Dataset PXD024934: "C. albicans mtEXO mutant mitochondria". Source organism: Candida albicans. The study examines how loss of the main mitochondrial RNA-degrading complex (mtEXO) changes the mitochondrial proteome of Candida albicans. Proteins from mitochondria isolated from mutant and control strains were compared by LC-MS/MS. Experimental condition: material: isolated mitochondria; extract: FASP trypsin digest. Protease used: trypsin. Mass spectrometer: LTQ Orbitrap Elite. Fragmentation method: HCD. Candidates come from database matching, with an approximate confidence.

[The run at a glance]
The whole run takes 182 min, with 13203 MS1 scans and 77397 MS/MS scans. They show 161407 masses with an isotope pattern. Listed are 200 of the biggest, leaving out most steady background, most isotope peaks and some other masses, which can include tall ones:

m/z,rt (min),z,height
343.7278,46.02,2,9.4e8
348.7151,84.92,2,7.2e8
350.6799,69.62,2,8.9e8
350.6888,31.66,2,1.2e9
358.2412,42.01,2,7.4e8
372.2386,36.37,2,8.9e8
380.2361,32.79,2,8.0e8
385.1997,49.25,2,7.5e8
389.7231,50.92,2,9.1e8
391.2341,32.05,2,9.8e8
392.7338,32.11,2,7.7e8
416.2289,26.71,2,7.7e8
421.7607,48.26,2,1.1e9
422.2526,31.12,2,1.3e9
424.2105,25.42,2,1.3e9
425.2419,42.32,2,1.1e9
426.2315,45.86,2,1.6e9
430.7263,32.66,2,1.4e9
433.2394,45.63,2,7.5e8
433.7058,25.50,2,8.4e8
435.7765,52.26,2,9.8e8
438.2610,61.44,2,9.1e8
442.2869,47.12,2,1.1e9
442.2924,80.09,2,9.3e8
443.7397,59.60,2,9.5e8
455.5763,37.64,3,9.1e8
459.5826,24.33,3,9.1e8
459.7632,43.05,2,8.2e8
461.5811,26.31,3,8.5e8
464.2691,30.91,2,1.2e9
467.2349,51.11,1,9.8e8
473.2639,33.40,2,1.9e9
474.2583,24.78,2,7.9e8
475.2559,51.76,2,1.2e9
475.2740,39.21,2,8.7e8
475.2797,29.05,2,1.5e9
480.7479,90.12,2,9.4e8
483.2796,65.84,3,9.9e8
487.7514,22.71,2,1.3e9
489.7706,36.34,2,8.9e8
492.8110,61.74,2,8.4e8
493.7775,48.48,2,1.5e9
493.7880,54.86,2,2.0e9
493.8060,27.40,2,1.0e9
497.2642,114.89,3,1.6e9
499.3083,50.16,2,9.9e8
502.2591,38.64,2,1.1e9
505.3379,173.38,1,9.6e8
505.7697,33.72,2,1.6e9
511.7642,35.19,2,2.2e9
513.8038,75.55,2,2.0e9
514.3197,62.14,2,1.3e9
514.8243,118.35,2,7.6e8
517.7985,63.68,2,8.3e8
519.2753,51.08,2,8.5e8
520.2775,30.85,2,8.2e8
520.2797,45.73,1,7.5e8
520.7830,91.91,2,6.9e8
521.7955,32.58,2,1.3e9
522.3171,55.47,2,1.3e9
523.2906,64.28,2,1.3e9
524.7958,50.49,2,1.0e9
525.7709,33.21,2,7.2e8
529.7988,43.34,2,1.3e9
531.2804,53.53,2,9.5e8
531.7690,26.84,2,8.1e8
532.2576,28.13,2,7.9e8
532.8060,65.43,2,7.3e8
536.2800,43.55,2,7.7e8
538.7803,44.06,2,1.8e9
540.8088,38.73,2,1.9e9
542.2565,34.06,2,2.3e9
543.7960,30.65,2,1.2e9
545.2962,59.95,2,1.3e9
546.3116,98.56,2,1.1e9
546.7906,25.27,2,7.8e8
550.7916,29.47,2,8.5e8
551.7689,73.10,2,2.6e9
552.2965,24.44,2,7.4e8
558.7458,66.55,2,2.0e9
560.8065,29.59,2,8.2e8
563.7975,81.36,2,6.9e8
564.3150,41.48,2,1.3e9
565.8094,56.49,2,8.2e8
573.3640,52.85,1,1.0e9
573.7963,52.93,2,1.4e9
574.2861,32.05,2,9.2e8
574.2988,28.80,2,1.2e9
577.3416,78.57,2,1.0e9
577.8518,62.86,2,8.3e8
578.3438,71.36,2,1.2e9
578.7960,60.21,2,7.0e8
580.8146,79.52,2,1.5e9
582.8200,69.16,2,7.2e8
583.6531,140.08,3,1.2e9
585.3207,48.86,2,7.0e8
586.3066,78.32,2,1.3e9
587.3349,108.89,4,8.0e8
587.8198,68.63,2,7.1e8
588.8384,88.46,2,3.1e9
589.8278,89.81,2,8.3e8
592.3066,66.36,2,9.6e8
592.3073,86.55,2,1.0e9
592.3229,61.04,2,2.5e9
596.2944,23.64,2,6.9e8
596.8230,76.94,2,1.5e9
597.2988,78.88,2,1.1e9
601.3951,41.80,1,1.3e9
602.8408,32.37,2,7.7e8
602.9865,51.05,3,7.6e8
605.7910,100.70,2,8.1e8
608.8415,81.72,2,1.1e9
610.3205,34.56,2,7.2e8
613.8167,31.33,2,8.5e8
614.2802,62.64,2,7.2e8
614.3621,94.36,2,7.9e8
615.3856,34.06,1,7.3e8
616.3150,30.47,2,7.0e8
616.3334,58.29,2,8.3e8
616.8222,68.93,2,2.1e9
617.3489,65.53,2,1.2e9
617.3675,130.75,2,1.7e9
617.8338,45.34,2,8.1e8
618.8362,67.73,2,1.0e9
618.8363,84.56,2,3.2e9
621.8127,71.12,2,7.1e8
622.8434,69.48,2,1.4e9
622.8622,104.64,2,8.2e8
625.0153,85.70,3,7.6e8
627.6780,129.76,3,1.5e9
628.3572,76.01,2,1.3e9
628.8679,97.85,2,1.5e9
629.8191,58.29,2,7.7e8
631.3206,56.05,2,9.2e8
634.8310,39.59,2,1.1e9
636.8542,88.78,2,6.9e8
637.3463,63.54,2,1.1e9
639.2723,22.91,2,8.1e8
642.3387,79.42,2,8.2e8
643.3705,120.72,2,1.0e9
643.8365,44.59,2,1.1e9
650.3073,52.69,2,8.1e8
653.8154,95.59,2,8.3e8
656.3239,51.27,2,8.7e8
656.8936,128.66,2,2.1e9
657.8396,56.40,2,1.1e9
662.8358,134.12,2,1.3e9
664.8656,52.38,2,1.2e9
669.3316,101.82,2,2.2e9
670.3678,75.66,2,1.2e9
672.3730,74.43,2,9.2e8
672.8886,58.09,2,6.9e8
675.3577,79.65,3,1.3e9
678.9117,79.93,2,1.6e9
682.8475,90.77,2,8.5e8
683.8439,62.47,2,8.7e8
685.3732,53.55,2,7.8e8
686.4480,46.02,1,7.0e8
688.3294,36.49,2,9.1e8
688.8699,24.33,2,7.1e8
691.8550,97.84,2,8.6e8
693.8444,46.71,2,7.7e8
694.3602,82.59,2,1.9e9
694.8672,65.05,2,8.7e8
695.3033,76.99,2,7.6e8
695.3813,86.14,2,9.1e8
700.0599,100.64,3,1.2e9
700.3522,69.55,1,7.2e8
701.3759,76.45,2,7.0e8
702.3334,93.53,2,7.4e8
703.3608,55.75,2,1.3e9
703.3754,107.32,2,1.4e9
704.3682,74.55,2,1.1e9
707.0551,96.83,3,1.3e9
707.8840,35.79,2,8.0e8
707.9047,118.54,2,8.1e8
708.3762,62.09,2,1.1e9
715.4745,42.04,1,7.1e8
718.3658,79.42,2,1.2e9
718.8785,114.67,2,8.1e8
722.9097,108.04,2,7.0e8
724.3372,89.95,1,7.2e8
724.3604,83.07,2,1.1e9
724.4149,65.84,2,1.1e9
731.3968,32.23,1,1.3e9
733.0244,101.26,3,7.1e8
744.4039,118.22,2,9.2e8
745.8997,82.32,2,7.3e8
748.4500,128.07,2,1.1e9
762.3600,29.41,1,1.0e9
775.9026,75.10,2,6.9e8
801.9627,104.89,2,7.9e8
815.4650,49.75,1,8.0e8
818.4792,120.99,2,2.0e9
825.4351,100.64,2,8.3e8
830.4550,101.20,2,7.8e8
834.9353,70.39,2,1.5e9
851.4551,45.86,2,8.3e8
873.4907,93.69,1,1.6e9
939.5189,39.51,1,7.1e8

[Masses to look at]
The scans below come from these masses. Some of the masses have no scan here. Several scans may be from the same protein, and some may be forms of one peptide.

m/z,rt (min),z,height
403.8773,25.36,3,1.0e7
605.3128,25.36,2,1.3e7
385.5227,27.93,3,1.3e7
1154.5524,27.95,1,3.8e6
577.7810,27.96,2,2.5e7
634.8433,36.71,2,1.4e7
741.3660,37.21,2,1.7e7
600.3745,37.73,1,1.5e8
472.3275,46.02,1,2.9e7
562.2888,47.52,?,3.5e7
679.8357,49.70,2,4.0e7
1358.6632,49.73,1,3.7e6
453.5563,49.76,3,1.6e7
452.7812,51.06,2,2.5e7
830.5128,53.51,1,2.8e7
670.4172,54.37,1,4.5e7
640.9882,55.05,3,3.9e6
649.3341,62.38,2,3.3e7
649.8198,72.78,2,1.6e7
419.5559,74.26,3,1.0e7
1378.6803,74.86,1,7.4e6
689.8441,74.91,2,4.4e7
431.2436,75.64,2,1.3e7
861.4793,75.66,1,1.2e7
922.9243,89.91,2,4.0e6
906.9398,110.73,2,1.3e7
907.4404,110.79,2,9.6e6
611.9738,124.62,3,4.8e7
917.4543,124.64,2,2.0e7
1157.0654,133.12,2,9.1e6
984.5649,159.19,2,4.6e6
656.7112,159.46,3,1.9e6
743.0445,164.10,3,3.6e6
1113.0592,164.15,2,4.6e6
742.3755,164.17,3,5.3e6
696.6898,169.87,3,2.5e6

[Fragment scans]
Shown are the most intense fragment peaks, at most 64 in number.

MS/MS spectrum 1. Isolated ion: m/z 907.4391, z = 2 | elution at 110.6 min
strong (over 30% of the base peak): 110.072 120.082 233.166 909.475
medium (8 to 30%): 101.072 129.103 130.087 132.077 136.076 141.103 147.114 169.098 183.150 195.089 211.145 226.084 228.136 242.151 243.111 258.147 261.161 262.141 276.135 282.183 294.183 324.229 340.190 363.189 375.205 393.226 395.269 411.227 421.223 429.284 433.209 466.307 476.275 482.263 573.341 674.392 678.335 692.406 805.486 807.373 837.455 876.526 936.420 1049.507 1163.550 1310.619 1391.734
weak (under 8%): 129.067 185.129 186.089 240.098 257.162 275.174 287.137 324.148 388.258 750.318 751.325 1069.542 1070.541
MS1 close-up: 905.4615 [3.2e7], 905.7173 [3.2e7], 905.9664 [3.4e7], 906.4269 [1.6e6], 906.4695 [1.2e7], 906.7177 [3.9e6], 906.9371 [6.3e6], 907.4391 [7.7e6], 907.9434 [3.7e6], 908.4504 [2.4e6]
Fragment ions: y1 (147.114), y2 (262.141), y3 (363.189), y4 (476.275), y6 (678.335), y7 (807.373), y8 (936.420), y9 (1049.507), y10 (1163.550), y11 (1310.619), b2 (261.161), b3 (375.205), y1-H2O (129.103), y1-NH3 (130.087), a2 (233.166), immonium Q (101.072), immonium F (120.082)
Peptide matches:
1. FLNQFNLEESDLTDK as its M+1 isotope (95%)
From: Hsp70 family chaperone (LHS1, A0A1D8PGU0)

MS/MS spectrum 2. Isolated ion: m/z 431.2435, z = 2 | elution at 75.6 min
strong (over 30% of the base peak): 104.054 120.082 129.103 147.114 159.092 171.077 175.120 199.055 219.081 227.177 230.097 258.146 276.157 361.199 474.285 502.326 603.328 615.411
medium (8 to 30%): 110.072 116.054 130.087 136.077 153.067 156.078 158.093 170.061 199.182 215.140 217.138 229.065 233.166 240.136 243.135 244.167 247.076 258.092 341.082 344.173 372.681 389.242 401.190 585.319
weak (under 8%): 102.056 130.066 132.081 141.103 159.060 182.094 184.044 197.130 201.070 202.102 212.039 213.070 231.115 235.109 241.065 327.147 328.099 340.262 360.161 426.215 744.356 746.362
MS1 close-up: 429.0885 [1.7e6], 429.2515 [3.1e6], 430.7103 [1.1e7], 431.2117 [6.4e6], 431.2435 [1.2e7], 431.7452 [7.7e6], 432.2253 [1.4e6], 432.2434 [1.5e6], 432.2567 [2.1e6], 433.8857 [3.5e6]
Fragment ions: y1 (147.114), y2 (276.157), y3 (389.242), y4 (502.326), y5 (615.411), b2 (247.076), b3 (360.161), y1-H2O (129.103), y1-NH3 (130.087), y2-H2O (258.146), b2-H2O (229.065), a2 (219.081), ILL internal (340.262), immonium E (102.056), immonium M (104.054)
Peptide matches:
1. DMILLEK (99%)
From: Hsp70 family chaperone (LHS1, A0A1D8PGU0)

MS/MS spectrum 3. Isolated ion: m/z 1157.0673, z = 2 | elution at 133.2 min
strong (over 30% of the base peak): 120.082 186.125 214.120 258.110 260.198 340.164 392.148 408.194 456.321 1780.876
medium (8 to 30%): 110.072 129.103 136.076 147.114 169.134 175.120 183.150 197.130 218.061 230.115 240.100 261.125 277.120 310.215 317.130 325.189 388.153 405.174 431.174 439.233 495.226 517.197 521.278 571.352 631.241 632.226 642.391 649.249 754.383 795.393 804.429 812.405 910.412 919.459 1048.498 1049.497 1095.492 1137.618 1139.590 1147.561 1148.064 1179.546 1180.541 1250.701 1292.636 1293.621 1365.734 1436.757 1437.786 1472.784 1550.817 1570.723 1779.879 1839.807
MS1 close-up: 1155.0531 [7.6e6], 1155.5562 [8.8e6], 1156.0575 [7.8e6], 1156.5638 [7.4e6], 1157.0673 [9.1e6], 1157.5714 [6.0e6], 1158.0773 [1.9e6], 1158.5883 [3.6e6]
Fragment ions: y1 (147.114), y2 (260.198), y4 (456.321), y5 (571.352), y6 (642.391), y10 (1137.618), y11 (1250.701), y12 (1365.734), y13 (1436.757), y14 (1550.817), b2 (258.110), b3 (405.174), b5 (649.249), y1-H2O (129.103), b2-H2O (240.100), b3-NH3 (388.153), b4-NH3 (517.197), b5-H2O (631.241), b5-NH3 (632.226), b16-NH3 (1839.807), a2 (230.115), parent-H2O²⁺ (1147.561), parent-NH3²⁺ (1148.064), PV-CO internal (169.134), PV internal (197.130), EF internal (277.120), PVL internal (310.215), FED internal (392.148), immonium H (110.072), immonium F (120.082)
Peptide matches:
1. QEFEDINADIMNHIADPVLK as its M+1 isotope (80%)
2. QEFEDIN[+0.9840]ADIMNHIADPVLK (10%)
3. anything else (10%)
Either deamidation, or the instrument picked a heavier isotope.
From: Hsp70 family chaperone (LHS1, A0A1D8PGU0)

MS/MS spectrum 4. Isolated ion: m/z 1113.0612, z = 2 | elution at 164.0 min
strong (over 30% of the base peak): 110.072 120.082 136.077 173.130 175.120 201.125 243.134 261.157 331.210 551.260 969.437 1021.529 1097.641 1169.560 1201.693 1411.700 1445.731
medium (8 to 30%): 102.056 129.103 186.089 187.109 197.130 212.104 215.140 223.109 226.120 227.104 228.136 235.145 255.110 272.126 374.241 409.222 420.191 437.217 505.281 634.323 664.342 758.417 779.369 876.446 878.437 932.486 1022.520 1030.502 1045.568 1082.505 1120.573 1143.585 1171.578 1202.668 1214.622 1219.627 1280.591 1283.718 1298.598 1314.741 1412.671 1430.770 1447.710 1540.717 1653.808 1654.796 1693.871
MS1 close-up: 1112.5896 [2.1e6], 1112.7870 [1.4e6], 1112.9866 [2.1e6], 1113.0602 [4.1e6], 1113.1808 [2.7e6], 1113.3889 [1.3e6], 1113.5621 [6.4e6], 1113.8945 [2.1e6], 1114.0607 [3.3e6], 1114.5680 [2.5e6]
Fragment ions: y3 (261.157), y4 (374.241), y5 (505.281), y6 (634.323), y9 (969.437), y10 (1082.505), y11 (1169.560), y12 (1298.598), y13 (1411.700), y14 (1540.717), y15 (1653.808), b2 (201.125), b11 (1143.585), y1-H2O (129.103), y2-NH3 (187.109), y12-H2O (1280.591), a2 (173.130), LGG internal (228.136), immonium E (102.056), immonium Y (136.077)
Peptide matches:
1. SIGQSVLEIESIGYDEMLGGK (99%)
From: Hsp70 family chaperone (LHS1, A0A1D8PGU0)

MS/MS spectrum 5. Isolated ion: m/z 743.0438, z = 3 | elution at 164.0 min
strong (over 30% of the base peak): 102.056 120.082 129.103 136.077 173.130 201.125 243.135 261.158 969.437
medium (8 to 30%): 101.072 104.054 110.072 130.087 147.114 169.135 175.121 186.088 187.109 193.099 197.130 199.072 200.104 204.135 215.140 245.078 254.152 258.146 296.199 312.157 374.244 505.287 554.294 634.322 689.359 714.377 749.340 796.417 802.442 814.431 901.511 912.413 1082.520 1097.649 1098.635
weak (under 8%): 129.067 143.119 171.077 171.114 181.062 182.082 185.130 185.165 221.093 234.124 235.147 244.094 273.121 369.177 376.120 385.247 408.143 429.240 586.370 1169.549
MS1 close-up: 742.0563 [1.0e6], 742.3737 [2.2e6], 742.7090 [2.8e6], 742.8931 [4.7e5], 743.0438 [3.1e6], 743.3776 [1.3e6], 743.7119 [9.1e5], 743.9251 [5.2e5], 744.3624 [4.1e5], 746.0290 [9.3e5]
Fragment ions: y1 (147.114), y2 (204.135), y3 (261.158), y4 (374.244), y5 (505.287), y6 (634.322), y7 (749.340), y8 (912.413), y9 (969.437), y10 (1082.520), y11 (1169.549), b2 (201.125), b3 (258.146), b8 (814.431), y1-H2O (129.103), y1-NH3 (130.087), y2-NH3 (187.109), b4-NH3 (369.177), b6-H2O (554.294), b8-H2O (796.417), a2 (173.130), IG-CO internal (143.119), IG internal (171.114), GQ internal (186.088), GY-CO internal (193.099), LE-CO internal (215.140), GY internal (221.093), LE internal (243.135), DE internal (245.078), GQS internal (273.121), DEM internal (376.120), YDE internal (408.143), immonium Q (101.072), immonium E (102.056), immonium M (104.054), immonium Y (136.077)
Peptide matches:
1. SIGQSVLEIESIGYDEMLGGK as its M+2 isotope (99%)
From: Hsp70 family chaperone (LHS1, A0A1D8PGU0)

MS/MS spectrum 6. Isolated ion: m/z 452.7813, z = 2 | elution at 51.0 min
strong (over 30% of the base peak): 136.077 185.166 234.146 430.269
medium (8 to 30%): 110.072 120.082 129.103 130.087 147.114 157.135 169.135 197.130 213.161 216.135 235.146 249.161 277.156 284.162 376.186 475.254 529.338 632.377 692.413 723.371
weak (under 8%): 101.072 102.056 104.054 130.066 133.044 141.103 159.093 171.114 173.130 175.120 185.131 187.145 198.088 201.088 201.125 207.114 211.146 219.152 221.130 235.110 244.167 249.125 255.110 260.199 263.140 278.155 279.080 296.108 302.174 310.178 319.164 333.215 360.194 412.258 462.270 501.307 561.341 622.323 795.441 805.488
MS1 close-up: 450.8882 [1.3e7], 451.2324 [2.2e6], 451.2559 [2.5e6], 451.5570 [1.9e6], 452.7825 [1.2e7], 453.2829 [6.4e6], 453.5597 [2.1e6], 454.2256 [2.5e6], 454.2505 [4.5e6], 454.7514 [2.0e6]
Fragment ions: y1 (147.114), y2 (234.146), y3 (333.215), y4 (430.269), y5 (529.338), y7 (805.488), b2 (213.161), y1-H2O (129.103), y1-NH3 (130.087), y2-H2O (216.135), y4-H2O (412.258), a2 (185.166), VP-CO internal (169.135), VP internal (197.130), YV-CO internal (235.146), IY-CO internal (249.161), YV internal (263.140), IY internal (277.156), PVS internal (284.162), YVP internal (360.194), immonium Y (136.077)
Peptide matches:
1. VIYVPVSK (99%)
From: Hsp70 family chaperone (LHS1, A0A1D8PGU0)

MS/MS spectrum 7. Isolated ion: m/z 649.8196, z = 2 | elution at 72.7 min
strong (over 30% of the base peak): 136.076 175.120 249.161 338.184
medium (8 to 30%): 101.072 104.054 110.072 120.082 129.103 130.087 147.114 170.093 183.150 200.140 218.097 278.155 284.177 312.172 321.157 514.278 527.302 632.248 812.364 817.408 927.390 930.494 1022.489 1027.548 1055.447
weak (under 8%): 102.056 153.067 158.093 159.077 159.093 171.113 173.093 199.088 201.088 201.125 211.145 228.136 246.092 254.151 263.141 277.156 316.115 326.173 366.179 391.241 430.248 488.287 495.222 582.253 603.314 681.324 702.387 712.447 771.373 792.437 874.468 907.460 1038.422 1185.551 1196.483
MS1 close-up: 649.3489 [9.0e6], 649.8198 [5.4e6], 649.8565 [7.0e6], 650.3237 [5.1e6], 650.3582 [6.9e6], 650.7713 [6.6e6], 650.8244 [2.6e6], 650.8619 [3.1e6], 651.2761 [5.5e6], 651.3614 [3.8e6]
Fragment ions: y1 (147.114), y2 (278.155), y3 (391.241), y7 (792.437), y8 (907.460), y9 (1022.489), y10 (1185.551), b2 (277.156), y1-H2O (129.103), y1-NH3 (130.087), a2 (249.161), immonium M (104.054), immonium Y (136.076)
Peptide matches:
1. LYDDSSNLIMK (99%)
From: Hsp70 family chaperone (LHS1, A0A1D8PGU0)
Further peaks fit a co-eluting peptide: NMQDMVEDYR, 2+, precursor 650.77. Ions: y1 (175.120), b2 (246.092), y2 (338.184), y4 (582.253), y5 (681.324), y6 (812.364), y7 (927.390), y8 (1055.447)

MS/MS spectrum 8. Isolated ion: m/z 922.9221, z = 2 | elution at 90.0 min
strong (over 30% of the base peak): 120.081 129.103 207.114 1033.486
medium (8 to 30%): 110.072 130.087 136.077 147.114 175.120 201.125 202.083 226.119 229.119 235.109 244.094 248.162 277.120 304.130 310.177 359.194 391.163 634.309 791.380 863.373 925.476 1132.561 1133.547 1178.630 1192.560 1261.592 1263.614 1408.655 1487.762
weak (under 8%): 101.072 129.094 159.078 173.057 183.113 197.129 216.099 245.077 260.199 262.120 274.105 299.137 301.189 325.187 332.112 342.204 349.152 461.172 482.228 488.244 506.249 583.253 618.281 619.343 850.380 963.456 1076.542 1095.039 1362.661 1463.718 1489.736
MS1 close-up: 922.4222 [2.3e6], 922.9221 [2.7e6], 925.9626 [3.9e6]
Fragment ions: y1 (147.114), y2 (248.162), y4 (506.249), y5 (634.309), y7 (863.373), y9 (1033.486), y10 (1132.561), y11 (1261.592), y12 (1408.655), b2 (235.109), b5 (583.253), y1-H2O (129.103), y1-NH3 (130.087), y3-H2O (359.194), y4-H2O (488.244), b3-H2O (304.130), b8-H2O (850.380), b9-H2O (963.456), a2 (207.114), FSN internal (349.152), NFE internal (391.163), immonium Q (101.072), immonium F (120.081)
Peptide matches:
1. SFSNFEVGLNDQEETK as its M+1 isotope (98%)
From: Hsp70 family chaperone (LHS1, A0A1D8PGU0)

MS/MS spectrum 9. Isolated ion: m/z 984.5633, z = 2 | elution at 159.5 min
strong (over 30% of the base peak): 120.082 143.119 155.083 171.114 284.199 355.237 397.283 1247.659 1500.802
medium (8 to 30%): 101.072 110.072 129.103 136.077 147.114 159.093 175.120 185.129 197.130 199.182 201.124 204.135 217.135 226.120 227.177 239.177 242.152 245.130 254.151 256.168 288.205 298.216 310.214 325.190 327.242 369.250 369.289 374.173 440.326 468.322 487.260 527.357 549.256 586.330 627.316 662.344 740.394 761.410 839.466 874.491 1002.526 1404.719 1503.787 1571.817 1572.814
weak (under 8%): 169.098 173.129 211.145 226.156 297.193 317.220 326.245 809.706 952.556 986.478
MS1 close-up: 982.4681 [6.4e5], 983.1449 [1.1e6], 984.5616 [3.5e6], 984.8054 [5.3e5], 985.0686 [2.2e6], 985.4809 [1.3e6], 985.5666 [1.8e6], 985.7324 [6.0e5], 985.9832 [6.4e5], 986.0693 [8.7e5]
Fragment ions: y1 (147.114), y2 (204.135), y5 (549.256), y6 (662.344), y7 (761.410), y8 (874.491), y11 (1247.659), y14 (1500.802), b2 (171.114), b3 (284.199), b4 (397.283), b5 (468.322), y1-H2O (129.103), a2 (143.119), a4 (369.289), a5 (440.326), PG internal (155.083), AP internal (169.098), LA internal (185.129), VP internal (197.130), LL-CO internal (199.182), PF-CO internal (217.135), APG internal (226.120), LL internal (227.177), PF internal (245.130), PGV internal (254.151), LLA internal (298.216), APGV internal (325.190), VLL internal (326.245), PFE internal (374.173), PFEI internal (487.260), PFEIV internal (586.330), PGVPFE internal (627.316), immonium F (120.082)
Peptide matches:
1. AVLLAPGVPFEIVLTDEGK (99%)
From: Hsp70 family chaperone (LHS1, A0A1D8PGU0)

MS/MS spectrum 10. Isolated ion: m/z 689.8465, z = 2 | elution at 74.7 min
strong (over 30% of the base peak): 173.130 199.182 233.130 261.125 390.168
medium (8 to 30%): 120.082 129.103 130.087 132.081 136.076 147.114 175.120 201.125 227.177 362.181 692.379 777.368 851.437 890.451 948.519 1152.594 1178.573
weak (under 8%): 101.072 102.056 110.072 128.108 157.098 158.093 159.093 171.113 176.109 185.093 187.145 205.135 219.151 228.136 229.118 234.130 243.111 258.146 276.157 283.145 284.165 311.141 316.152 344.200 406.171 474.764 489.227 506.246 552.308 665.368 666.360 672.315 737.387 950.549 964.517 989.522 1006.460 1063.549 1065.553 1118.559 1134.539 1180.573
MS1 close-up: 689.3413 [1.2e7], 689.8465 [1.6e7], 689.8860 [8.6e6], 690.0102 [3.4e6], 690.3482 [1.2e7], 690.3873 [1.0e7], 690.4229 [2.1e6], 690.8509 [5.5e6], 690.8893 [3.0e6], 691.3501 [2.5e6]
Fragment ions: y1 (147.114), y5 (665.368), y8 (948.519), y8²⁺ (474.764), y9 (1063.549), y10 (1178.573), b2 (201.125), b3 (316.152), y1-H2O (129.103), y1-NH3 (130.087), a2 (173.130), immonium Q (101.072), immonium Y (136.076)
Peptide matches:
1. SIDDPSVNQYLK (90%)
From: Hsp70 family chaperone (LHS1, A0A1D8PGU0)
Further peaks fit a co-eluting peptide: LISTINANYIEK, 2+, precursor 689.89. Ions: b2 (227.177), y2 (276.157), y4 (552.308), y6 (737.387), y8 (964.517), y10 (1152.594)

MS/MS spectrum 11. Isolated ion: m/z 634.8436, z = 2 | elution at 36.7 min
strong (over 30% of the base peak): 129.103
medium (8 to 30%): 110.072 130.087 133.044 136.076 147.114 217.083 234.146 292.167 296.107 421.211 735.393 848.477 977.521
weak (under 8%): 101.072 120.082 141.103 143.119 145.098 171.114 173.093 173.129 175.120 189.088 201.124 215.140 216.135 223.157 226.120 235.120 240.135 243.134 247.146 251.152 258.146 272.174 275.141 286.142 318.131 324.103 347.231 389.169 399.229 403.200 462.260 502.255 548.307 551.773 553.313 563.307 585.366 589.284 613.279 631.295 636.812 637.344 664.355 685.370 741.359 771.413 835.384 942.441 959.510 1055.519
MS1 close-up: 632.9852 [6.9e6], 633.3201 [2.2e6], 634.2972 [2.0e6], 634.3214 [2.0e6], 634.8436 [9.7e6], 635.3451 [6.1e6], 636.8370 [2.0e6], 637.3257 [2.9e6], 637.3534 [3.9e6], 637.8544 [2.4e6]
Fragment ions: y1 (147.114), y2 (234.146), y3 (347.231), y4 (462.260), y5 (563.307), y6 (664.355), y7 (735.393), y8 (848.477), y9 (977.521), y10²⁺ (553.313), b2 (292.167), b3 (421.211), y1-H2O (129.103), y1-NH3 (130.087), y2-H2O (216.135), y9-H2O (959.510), b2-NH3 (275.141), b3-H2O (403.200), TTD internal (318.131), ATTD internal (389.169), immonium Y (136.076)
Peptide matches:
1. YKEIATTDLSK (99%)
From: Hsp70 family chaperone (LHS1, A0A1D8PGU0)

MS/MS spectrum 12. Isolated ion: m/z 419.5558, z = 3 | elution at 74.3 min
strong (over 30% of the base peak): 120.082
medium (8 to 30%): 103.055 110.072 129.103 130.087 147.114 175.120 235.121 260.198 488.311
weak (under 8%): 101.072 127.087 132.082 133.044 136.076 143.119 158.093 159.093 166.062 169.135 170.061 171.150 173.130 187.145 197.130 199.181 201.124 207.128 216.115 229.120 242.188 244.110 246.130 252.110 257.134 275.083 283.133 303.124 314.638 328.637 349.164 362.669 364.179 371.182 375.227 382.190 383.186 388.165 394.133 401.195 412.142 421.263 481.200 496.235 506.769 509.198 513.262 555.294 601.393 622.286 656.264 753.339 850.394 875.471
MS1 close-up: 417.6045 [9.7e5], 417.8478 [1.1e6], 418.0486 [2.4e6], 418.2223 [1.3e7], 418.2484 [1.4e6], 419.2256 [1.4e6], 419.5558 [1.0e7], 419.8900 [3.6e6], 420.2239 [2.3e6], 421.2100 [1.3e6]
Fragment ions: y1 (147.114), y2 (260.198), y3 (375.227), y4 (488.311), y5 (601.393), y7 (875.471), y8²⁺ (506.769), y9²⁺ (555.294), b3 (382.190), b4 (496.235), b5 (656.264), b5²⁺ (328.637), y1-H2O (129.103), y1-NH3 (130.087), y2-H2O (242.188), b3-H2O (364.179), LD-CO internal (201.124), LD internal (229.120), PH internal (235.121), HN internal (252.110), NC[+57.0215] internal (275.083), PHN internal (349.164), NC[+57.0215]I internal (388.165), HNC[+57.0215] internal (412.142), PHNC[+57.0215] internal (509.198), immonium H (110.072), immonium F (120.082), immonium C(cam) (133.044)
Peptide matches:
1. FPHNC[+57.0215]ILDLK (99%)
From: Hsp70 family chaperone (LHS1, A0A1D8PGU0)

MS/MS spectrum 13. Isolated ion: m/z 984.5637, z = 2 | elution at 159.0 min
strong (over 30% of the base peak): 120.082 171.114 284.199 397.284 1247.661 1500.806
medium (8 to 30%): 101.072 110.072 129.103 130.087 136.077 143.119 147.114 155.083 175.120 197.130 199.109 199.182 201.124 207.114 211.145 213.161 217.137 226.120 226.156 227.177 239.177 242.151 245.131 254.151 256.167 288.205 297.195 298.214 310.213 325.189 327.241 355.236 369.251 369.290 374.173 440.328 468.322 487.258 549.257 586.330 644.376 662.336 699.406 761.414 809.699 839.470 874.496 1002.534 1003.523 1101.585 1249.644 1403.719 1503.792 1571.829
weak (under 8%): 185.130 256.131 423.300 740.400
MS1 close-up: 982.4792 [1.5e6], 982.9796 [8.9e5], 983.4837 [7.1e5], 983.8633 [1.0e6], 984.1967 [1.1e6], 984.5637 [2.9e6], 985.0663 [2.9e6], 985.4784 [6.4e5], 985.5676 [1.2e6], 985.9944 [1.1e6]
Same precursor as scan 9. The peaks in common include that scan's b5, y1, y5, y6, y7, y8, y11 and y14.
Fragment ions: y1 (147.114), y5 (549.257), y6 (662.336), y7 (761.414), y8 (874.496), y11 (1247.661), y14 (1500.806), y15 (1571.829), b2 (171.114), b3 (284.199), b4 (397.284), b5 (468.322), y1-H2O (129.103), y1-NH3 (130.087), a2 (143.119), a4 (369.290), a5 (440.328), PG internal (155.083), LA internal (185.130), VP internal (197.130), LL-CO internal (199.182), VL internal (213.161), PF-CO internal (217.137), APG internal (226.120), LL internal (227.177), PF internal (245.131), PGV internal (254.151), LLA internal (298.214), APGV internal (325.189), PFE internal (374.173), PFEI internal (487.258), PFEIV internal (586.330), immonium F (120.082)
Peptide matches:
1. AVLLAPGVPFEIVLTDEGK (99%)
From: Hsp70 family chaperone (LHS1, A0A1D8PGU0)

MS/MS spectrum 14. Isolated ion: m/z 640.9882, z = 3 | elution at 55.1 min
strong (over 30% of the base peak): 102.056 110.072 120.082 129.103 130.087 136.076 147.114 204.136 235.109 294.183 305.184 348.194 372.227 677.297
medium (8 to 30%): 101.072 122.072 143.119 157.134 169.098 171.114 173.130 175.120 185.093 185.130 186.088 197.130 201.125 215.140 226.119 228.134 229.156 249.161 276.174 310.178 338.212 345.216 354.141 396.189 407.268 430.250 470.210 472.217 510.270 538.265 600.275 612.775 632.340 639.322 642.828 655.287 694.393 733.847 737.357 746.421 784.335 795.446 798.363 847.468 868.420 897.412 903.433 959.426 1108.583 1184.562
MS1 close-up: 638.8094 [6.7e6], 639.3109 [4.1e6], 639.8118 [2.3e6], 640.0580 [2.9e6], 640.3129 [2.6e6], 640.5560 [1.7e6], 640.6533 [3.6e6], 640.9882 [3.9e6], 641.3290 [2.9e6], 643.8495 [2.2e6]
Fragment ions: y1 (147.114), y2 (310.178), y3 (470.210), y5 (655.287), y6 (784.335), y7 (897.412), y15²⁺ (903.433), b2 (185.130), b5 (538.265), y1-H2O (129.103), y1-NH3 (130.087), a2 (157.134), a5 (510.270), TDH internal (354.141), immonium Q (101.072), immonium E (102.056), immonium H (110.072), immonium Y (136.076)
Peptide matches:
1. IATDHIKNELEGQC[+57.0215]YK as its M+2 isotope (99%)
From: Hsp70 family chaperone (LHS1, A0A1D8PGU0)

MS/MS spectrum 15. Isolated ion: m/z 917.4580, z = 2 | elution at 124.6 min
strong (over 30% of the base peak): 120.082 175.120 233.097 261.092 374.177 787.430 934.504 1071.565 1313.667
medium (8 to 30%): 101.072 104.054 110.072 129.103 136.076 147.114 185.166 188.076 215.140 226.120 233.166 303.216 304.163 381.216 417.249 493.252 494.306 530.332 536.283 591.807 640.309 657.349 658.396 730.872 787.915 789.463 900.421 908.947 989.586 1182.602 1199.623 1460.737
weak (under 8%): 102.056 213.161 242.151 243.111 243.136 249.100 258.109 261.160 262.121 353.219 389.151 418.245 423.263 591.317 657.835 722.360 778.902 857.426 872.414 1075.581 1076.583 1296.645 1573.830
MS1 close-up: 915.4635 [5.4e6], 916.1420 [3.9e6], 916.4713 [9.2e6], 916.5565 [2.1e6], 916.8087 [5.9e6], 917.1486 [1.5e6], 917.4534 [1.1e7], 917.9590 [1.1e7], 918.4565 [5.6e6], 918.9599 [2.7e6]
Fragment ions: y1 (175.120), y2 (304.163), y3 (417.249), y4 (530.332), y5 (658.396), y6 (787.430), y7 (934.504), y8 (1071.565), y8²⁺ (536.283), y9 (1199.623), y10 (1313.667), y11 (1460.737), y11²⁺ (730.872), y12 (1573.830), b2 (261.092), b3 (374.177), y9-NH3 (1182.602), y9-NH3²⁺ (591.807), y10-NH3 (1296.645), y11-NH3²⁺ (722.360), y12-NH3²⁺ (778.902), a2 (233.097), parent-NH3²⁺ (908.947), EL-CO internal (215.140), LF-CO internal (233.166), QL internal (242.151), NQ internal (243.111), EL internal (243.136), EQ internal (258.109), LF internal (261.160), FN internal (262.121), immonium Q (101.072), immonium E (102.056), immonium M (104.054), immonium H (110.072), immonium F (120.082)
Peptide matches:
1. MELFNQHFEQLLER (99%)
From: Hsp70 family chaperone (LHS1, A0A1D8PGU0)

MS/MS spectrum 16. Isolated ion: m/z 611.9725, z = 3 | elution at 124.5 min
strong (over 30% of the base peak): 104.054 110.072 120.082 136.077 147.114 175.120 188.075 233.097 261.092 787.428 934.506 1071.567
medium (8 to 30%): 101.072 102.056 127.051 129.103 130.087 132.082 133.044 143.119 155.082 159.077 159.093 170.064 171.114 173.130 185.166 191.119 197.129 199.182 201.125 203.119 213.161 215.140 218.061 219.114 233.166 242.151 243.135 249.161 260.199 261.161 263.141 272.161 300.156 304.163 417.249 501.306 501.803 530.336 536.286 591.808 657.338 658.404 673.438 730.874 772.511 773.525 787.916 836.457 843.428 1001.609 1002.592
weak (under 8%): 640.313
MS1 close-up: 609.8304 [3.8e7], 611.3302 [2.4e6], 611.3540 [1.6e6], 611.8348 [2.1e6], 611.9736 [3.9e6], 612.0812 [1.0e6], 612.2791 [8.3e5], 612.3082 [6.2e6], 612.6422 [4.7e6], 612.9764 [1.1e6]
The same neutral mass as scan 15, at another charge and at about the same time. The peaks in common include that scan's y1, y2, y3, y4, y7, y8, y8²⁺ and y11²⁺.
Fragment ions: y1 (175.120), y2 (304.163), y3 (417.249), y4 (530.336), y7 (934.506), y8 (1071.567), y8²⁺ (536.286), y10²⁺ (657.338), y11²⁺ (730.874), b2 (261.092), y9-NH3²⁺ (591.808), y13-NH3²⁺ (843.428), a2 (233.097), EL-CO internal (215.140), LF-CO internal (233.166), QL internal (242.151), EL internal (243.135), LF internal (261.161), immonium Q (101.072), immonium E (102.056), immonium M (104.054), immonium H (110.072), immonium F (120.082)
Peptide matches:
1. MELFNQHFEQLLER (99%)
From: Hsp70 family chaperone (LHS1, A0A1D8PGU0)

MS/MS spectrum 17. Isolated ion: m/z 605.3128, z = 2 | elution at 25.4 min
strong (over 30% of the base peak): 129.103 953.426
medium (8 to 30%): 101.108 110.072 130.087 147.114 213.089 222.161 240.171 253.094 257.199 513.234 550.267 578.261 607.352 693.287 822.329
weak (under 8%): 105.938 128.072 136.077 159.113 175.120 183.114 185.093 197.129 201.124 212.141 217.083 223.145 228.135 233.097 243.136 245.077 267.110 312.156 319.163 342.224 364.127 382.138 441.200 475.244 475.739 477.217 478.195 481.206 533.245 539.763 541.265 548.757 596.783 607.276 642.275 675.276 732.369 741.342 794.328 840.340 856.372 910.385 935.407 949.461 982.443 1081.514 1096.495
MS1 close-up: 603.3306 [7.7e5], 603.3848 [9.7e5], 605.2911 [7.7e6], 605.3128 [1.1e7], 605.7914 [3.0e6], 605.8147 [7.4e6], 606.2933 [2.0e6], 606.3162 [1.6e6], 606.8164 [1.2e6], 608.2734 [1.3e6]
Fragment ions: y4 (513.234), y5 (642.275), y6 (741.342), y7 (856.372), y8 (953.426), y8²⁺ (477.217), y9 (1081.514), y9²⁺ (541.265), b2 (257.199), b8²⁺ (475.244), b9²⁺ (539.763), y2-H2O (243.136), y8-H2O (935.407), b2-NH3 (240.171), a1 (101.108), PDV internal (312.156), EHD-H2O internal (364.127), EHD internal (382.138), PDVE internal (441.200), DVEH internal (481.206), PDVEH internal (578.261), PDVEHD internal (693.287), immonium H (110.072)
Peptide matches:
1. KKPDVEHDEL (99%)
From: Hsp70 family chaperone (LHS1, A0A1D8PGU0)

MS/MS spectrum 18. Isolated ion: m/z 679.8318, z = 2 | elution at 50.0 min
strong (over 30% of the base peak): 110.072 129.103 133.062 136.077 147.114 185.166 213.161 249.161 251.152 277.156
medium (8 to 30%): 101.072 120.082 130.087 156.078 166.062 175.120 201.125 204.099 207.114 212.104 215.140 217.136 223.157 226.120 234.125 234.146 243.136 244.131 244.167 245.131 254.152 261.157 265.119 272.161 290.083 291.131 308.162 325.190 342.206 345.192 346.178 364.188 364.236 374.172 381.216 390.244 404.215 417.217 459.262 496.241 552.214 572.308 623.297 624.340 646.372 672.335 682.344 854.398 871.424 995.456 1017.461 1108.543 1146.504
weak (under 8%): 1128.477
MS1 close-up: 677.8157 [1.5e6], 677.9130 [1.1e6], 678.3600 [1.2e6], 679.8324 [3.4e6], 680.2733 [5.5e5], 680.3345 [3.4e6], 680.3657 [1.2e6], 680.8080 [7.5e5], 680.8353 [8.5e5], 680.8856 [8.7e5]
Fragment ions: y1 (147.114), y2 (234.146), y3 (381.216), y4 (496.241), y5 (624.340), y7 (854.398), y8 (1017.461), y9 (1146.504), b2 (213.161), b3 (342.206), y1-H2O (129.103), y1-NH3 (130.087), y3-NH3 (364.188), a2 (185.166), immonium F (120.082), immonium Y (136.077)
Peptide matches:
1. VLEYDDKDFSK (99%)
From: Hsp70 family chaperone (LHS1, A0A1D8PGU0)

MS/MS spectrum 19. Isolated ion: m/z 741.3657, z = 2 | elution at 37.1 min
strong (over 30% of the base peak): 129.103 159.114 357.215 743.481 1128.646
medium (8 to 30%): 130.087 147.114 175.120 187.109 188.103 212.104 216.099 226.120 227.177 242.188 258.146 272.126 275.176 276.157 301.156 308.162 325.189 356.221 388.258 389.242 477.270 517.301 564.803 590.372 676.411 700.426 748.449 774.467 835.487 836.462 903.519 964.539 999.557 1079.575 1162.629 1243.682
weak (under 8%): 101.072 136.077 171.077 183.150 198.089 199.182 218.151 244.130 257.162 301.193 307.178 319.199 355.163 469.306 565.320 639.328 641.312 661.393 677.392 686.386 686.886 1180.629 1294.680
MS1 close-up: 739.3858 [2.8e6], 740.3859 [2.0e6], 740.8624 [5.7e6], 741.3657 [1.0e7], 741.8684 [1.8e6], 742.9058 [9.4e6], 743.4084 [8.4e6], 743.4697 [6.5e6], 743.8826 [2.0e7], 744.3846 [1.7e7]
Fragment ions: y1 (147.114), y2 (218.151), y3 (319.199), y5 (477.270), y7 (661.393), b2 (187.109), b3 (301.156), y1-H2O (129.103), y1-NH3 (130.087), a2 (159.114)
Peptide matches:
1. SVNTDESSALGTTAK as its M+1 isotope (90%)
From: Hsp70 family chaperone (LHS1, A0A1D8PGU0)

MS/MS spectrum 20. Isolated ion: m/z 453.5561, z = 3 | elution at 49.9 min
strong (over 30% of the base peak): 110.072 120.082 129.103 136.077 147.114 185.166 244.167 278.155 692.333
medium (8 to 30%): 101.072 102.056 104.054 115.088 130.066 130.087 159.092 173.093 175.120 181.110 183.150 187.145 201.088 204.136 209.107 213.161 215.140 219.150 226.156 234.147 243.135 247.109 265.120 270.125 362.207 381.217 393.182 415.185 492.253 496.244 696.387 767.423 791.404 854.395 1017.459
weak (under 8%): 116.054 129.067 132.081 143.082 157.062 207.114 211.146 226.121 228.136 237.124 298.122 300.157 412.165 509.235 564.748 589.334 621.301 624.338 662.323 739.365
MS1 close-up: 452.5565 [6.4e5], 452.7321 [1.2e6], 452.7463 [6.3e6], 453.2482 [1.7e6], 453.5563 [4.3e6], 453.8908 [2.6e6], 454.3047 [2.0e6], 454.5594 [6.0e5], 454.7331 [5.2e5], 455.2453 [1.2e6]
Same neutral mass as scan 18, at another charge and at about the same time. Shared peaks include that scan's b2, y1, y2, y3, y4, y5, y7 and y8.
Fragment ions: y1 (147.114), y2 (234.147), y3 (381.217), y4 (496.244), y5 (624.338), y6 (739.365), y7 (854.395), y8 (1017.459), y8²⁺ (509.235), b2 (213.161), y1-H2O (129.103), y1-NH3 (130.087), y9-H2O²⁺ (564.748), a2 (185.166), immonium E (102.056), immonium F (120.082), immonium Y (136.077)
Peptide matches:
1. VLEYDDKDFSK (99%)
From: Hsp70 family chaperone (LHS1, A0A1D8PGU0)
Further peaks fit a co-eluting peptide: LVAEVDMK, 2+, precursor 452.75. Ions: y2 (278.155), y3 (393.182), y4 (492.253), y6 (692.333), y7 (791.404)

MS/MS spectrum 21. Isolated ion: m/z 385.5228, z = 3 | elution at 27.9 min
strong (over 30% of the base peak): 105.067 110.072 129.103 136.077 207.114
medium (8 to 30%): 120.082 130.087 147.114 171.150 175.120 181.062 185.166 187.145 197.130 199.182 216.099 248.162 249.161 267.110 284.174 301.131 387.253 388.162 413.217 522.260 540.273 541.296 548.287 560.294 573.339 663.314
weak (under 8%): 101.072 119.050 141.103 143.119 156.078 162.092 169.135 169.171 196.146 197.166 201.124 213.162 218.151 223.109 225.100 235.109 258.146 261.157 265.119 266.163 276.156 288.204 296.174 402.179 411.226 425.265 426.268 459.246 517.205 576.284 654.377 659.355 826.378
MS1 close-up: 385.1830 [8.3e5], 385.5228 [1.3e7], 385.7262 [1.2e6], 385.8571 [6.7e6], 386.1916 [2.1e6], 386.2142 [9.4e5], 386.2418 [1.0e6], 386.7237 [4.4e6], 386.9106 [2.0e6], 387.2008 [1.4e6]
Fragment ions: y1 (147.114), y2 (276.156), y3 (413.217), y3²⁺ (207.114), y4 (576.284), y5 (663.314), y6 (826.378), b2 (216.099), y1-H2O (129.103), y1-NH3 (130.087), y2-H2O (258.146), SYH internal (388.162), SYHE internal (517.205), immonium Q (101.072), immonium H (110.072), immonium Y (136.077)
Peptide matches:
1. SQLYSYHEK (99%)
From: Hsp70 family chaperone (LHS1, A0A1D8PGU0)

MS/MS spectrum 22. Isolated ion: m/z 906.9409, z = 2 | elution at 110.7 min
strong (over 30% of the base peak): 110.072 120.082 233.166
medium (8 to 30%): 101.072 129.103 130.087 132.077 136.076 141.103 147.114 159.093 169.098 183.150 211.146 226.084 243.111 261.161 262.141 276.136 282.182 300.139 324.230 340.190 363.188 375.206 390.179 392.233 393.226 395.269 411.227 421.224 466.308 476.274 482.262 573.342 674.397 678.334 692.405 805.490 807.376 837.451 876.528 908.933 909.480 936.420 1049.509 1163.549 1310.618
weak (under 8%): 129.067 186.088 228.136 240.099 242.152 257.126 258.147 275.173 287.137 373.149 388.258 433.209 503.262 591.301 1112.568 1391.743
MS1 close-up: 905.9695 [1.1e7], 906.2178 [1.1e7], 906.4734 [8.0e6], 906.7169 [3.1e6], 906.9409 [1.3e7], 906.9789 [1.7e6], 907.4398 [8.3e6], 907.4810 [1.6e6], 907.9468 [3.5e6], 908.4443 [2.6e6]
Fragment ions: y1 (147.114), y2 (262.141), y3 (363.188), y4 (476.274), y5 (591.301), y6 (678.334), y7 (807.376), y8 (936.420), y9 (1049.509), y10 (1163.549), y11 (1310.618), b2 (261.161), b3 (375.206), b4 (503.262), y1-H2O (129.103), y1-NH3 (130.087), a2 (233.166), NQF internal (390.179), immonium Q (101.072), immonium F (120.082)
Peptide matches:
1. FLNQFNLEESDLTDK (99%)
From: Hsp70 family chaperone (LHS1, A0A1D8PGU0)

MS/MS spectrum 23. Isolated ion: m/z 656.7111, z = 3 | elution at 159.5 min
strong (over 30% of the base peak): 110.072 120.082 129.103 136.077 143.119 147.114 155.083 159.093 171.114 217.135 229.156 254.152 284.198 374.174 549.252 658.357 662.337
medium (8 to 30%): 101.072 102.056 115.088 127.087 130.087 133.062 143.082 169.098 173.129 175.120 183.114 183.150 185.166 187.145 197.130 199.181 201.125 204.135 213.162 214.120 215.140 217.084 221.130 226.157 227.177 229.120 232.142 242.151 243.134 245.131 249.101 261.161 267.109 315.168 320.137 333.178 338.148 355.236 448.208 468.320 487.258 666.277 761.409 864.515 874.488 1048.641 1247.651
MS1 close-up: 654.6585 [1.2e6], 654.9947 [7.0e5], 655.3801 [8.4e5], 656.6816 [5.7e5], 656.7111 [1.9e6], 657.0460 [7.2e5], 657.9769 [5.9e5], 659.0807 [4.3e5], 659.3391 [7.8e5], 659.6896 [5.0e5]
Same neutral mass as scan 9, in a different charge state and at about the same time. Recurring here: that scan's b5, y1, y2, y5, y6, y7, y8 and y11.
Fragment ions: y1 (147.114), y2 (204.135), y3 (333.178), y4 (448.208), y5 (549.252), y6 (662.337), y7 (761.409), y8 (874.488), y11 (1247.651), b2 (171.114), b3 (284.198), b5 (468.320), y1-H2O (129.103), y1-NH3 (130.087), y3-H2O (315.168), a2 (143.119), PGV internal (254.152), PFE internal (374.174), PFEI internal (487.258), immonium E (102.056), immonium F (120.082)
Peptide matches:
1. AVLLAPGVPFEIVLTDEGK (99%)
From: Hsp70 family chaperone (LHS1, A0A1D8PGU0)

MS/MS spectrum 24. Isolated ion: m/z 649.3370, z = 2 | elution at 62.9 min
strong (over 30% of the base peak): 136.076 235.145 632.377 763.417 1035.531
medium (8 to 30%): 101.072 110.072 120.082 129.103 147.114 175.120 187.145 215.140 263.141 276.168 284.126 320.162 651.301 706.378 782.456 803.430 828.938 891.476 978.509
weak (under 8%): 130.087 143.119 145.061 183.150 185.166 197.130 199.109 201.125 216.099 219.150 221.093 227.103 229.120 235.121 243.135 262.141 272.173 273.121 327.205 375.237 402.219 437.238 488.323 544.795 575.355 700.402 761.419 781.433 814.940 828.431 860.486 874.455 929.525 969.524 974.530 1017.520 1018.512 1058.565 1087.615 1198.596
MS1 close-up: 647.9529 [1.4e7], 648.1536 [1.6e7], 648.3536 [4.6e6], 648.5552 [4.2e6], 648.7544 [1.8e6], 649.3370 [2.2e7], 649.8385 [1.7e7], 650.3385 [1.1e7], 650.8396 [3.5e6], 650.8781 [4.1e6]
Fragment ions: y1 (175.120), y2 (276.168), y3 (375.237), y4 (488.323), y5 (575.355), y6 (632.377), y7 (763.417), y8 (891.476), y9 (978.509), y10 (1035.531), y11 (1198.596), b2 (263.141), b3 (320.162), y8-NH3 (874.455), y8-H2O²⁺ (437.238), y10-H2O (1017.520), y10-NH3 (1018.512), a2 (235.145), GS internal (145.061), SL internal (201.125), SQ internal (216.099), YG internal (221.093), GSQ internal (273.121), immonium Q (101.072), immonium Y (136.076)
Peptide matches:
1. VYGSQMGSLVTR (99%)
From: Hsp70 family chaperone (LHS1, A0A1D8PGU0)

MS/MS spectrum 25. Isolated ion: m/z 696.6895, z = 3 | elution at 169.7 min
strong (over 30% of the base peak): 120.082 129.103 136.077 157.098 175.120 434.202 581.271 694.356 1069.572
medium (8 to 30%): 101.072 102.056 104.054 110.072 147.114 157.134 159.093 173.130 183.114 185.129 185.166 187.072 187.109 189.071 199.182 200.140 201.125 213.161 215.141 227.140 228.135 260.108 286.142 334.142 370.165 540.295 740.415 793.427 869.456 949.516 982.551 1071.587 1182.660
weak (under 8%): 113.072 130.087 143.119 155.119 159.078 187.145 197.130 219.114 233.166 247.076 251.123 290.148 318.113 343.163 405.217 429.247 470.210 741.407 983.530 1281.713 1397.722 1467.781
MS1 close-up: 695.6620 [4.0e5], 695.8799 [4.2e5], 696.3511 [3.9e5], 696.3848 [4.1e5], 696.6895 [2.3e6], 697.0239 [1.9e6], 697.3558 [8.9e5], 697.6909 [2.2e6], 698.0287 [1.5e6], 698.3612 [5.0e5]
Fragment ions: y1 (175.120), y2 (290.148), y4 (540.295), y6 (740.415), y7 (869.456), y8 (982.551), y9 (1069.572), y10 (1182.660), y11 (1281.713), y13 (1467.781), b2 (157.098), b3 (228.135), b4 (343.163), a2 (129.103), a3 (200.140), AD-CO internal (159.078), IS-CO internal (173.130), IS-H2O internal (183.114), VI-CO internal (185.166), AD internal (187.072), IS internal (201.125), VI internal (213.161), FA internal (219.114), DM internal (247.076), VAD internal (286.142), ADM internal (318.113), FAD internal (334.142), immonium E (102.056), immonium M (104.054), immonium H (110.072), immonium F (120.082)
Peptide matches:
1. GVADMFADVISIESLHLDR (99%)
From: Hsp70 family chaperone (LHS1, A0A1D8PGU0)

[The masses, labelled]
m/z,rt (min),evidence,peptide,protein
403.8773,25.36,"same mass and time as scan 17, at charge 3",KKPDVEHDEL,LHS1
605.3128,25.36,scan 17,KKPDVEHDEL,LHS1
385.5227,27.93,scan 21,SQLYSYHEK,LHS1
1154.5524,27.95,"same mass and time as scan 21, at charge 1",SQLYSYHEK,LHS1
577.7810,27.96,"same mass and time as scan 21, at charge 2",SQLYSYHEK,LHS1
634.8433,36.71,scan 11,YKEIATTDLSK,LHS1
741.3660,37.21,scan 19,SVNTDESSALGTTAK as its M+1 isotope,LHS1
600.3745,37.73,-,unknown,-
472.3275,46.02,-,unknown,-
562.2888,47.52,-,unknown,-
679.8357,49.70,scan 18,VLEYDDKDFSK,LHS1
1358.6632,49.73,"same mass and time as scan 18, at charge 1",VLEYDDKDFSK,LHS1
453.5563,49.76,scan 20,VLEYDDKDFSK,LHS1
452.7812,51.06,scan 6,VIYVPVSK,LHS1
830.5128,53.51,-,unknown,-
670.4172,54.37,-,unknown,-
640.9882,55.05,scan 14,IATDHIKNELEGQC[+57.0215]YK as its M+2 isotope,LHS1
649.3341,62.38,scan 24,VYGSQMGSLVTR,LHS1
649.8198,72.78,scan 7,LYDDSSNLIMK,LHS1
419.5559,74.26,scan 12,FPHNC[+57.0215]ILDLK,LHS1
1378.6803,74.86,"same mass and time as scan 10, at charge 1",SIDDPSVNQYLK,LHS1
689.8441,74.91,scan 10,SIDDPSVNQYLK,LHS1
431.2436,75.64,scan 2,DMILLEK,LHS1
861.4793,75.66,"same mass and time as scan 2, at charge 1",DMILLEK,LHS1
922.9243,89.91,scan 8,SFSNFEVGLNDQEETK as its M+1 isotope,LHS1
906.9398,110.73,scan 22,FLNQFNLEESDLTDK,LHS1
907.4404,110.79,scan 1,FLNQFNLEESDLTDK as its M+1 isotope,LHS1
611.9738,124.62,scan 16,MELFNQHFEQLLER,LHS1
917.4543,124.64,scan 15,MELFNQHFEQLLER,LHS1
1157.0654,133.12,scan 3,QEFEDINADIMNHIADPVLK as its M+1 isotope (uncertain),LHS1
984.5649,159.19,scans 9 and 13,AVLLAPGVPFEIVLTDEGK,LHS1
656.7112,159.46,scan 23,AVLLAPGVPFEIVLTDEGK,LHS1
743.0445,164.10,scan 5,SIGQSVLEIESIGYDEMLGGK as its M+2 isotope,LHS1
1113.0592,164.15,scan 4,SIGQSVLEIESIGYDEMLGGK,LHS1
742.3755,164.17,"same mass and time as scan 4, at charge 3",SIGQSVLEIESIGYDEMLGGK,LHS1
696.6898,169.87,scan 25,GVADMFADVISIESLHLDR,LHS1

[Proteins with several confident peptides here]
- Scans 1, 2, 3, 4, 5, 6, 7, 8, 9, 10, 11, 12, 13, 14, 15, 16, 17, 18, 19, 20, 21, 22, 23, 24 and 25: 19 peptides of Hsp70 family chaperone (LHS1, A0A1D8PGU0). These scans cover residues 30-48, 68-89, 95-106, 249-269, 283-297, 339-358, 401-415, 428-450, 585-592, 624-639, 703-713, 719-729, 794-804, 808-816, 820-852 and 923-932 of its 932 residues.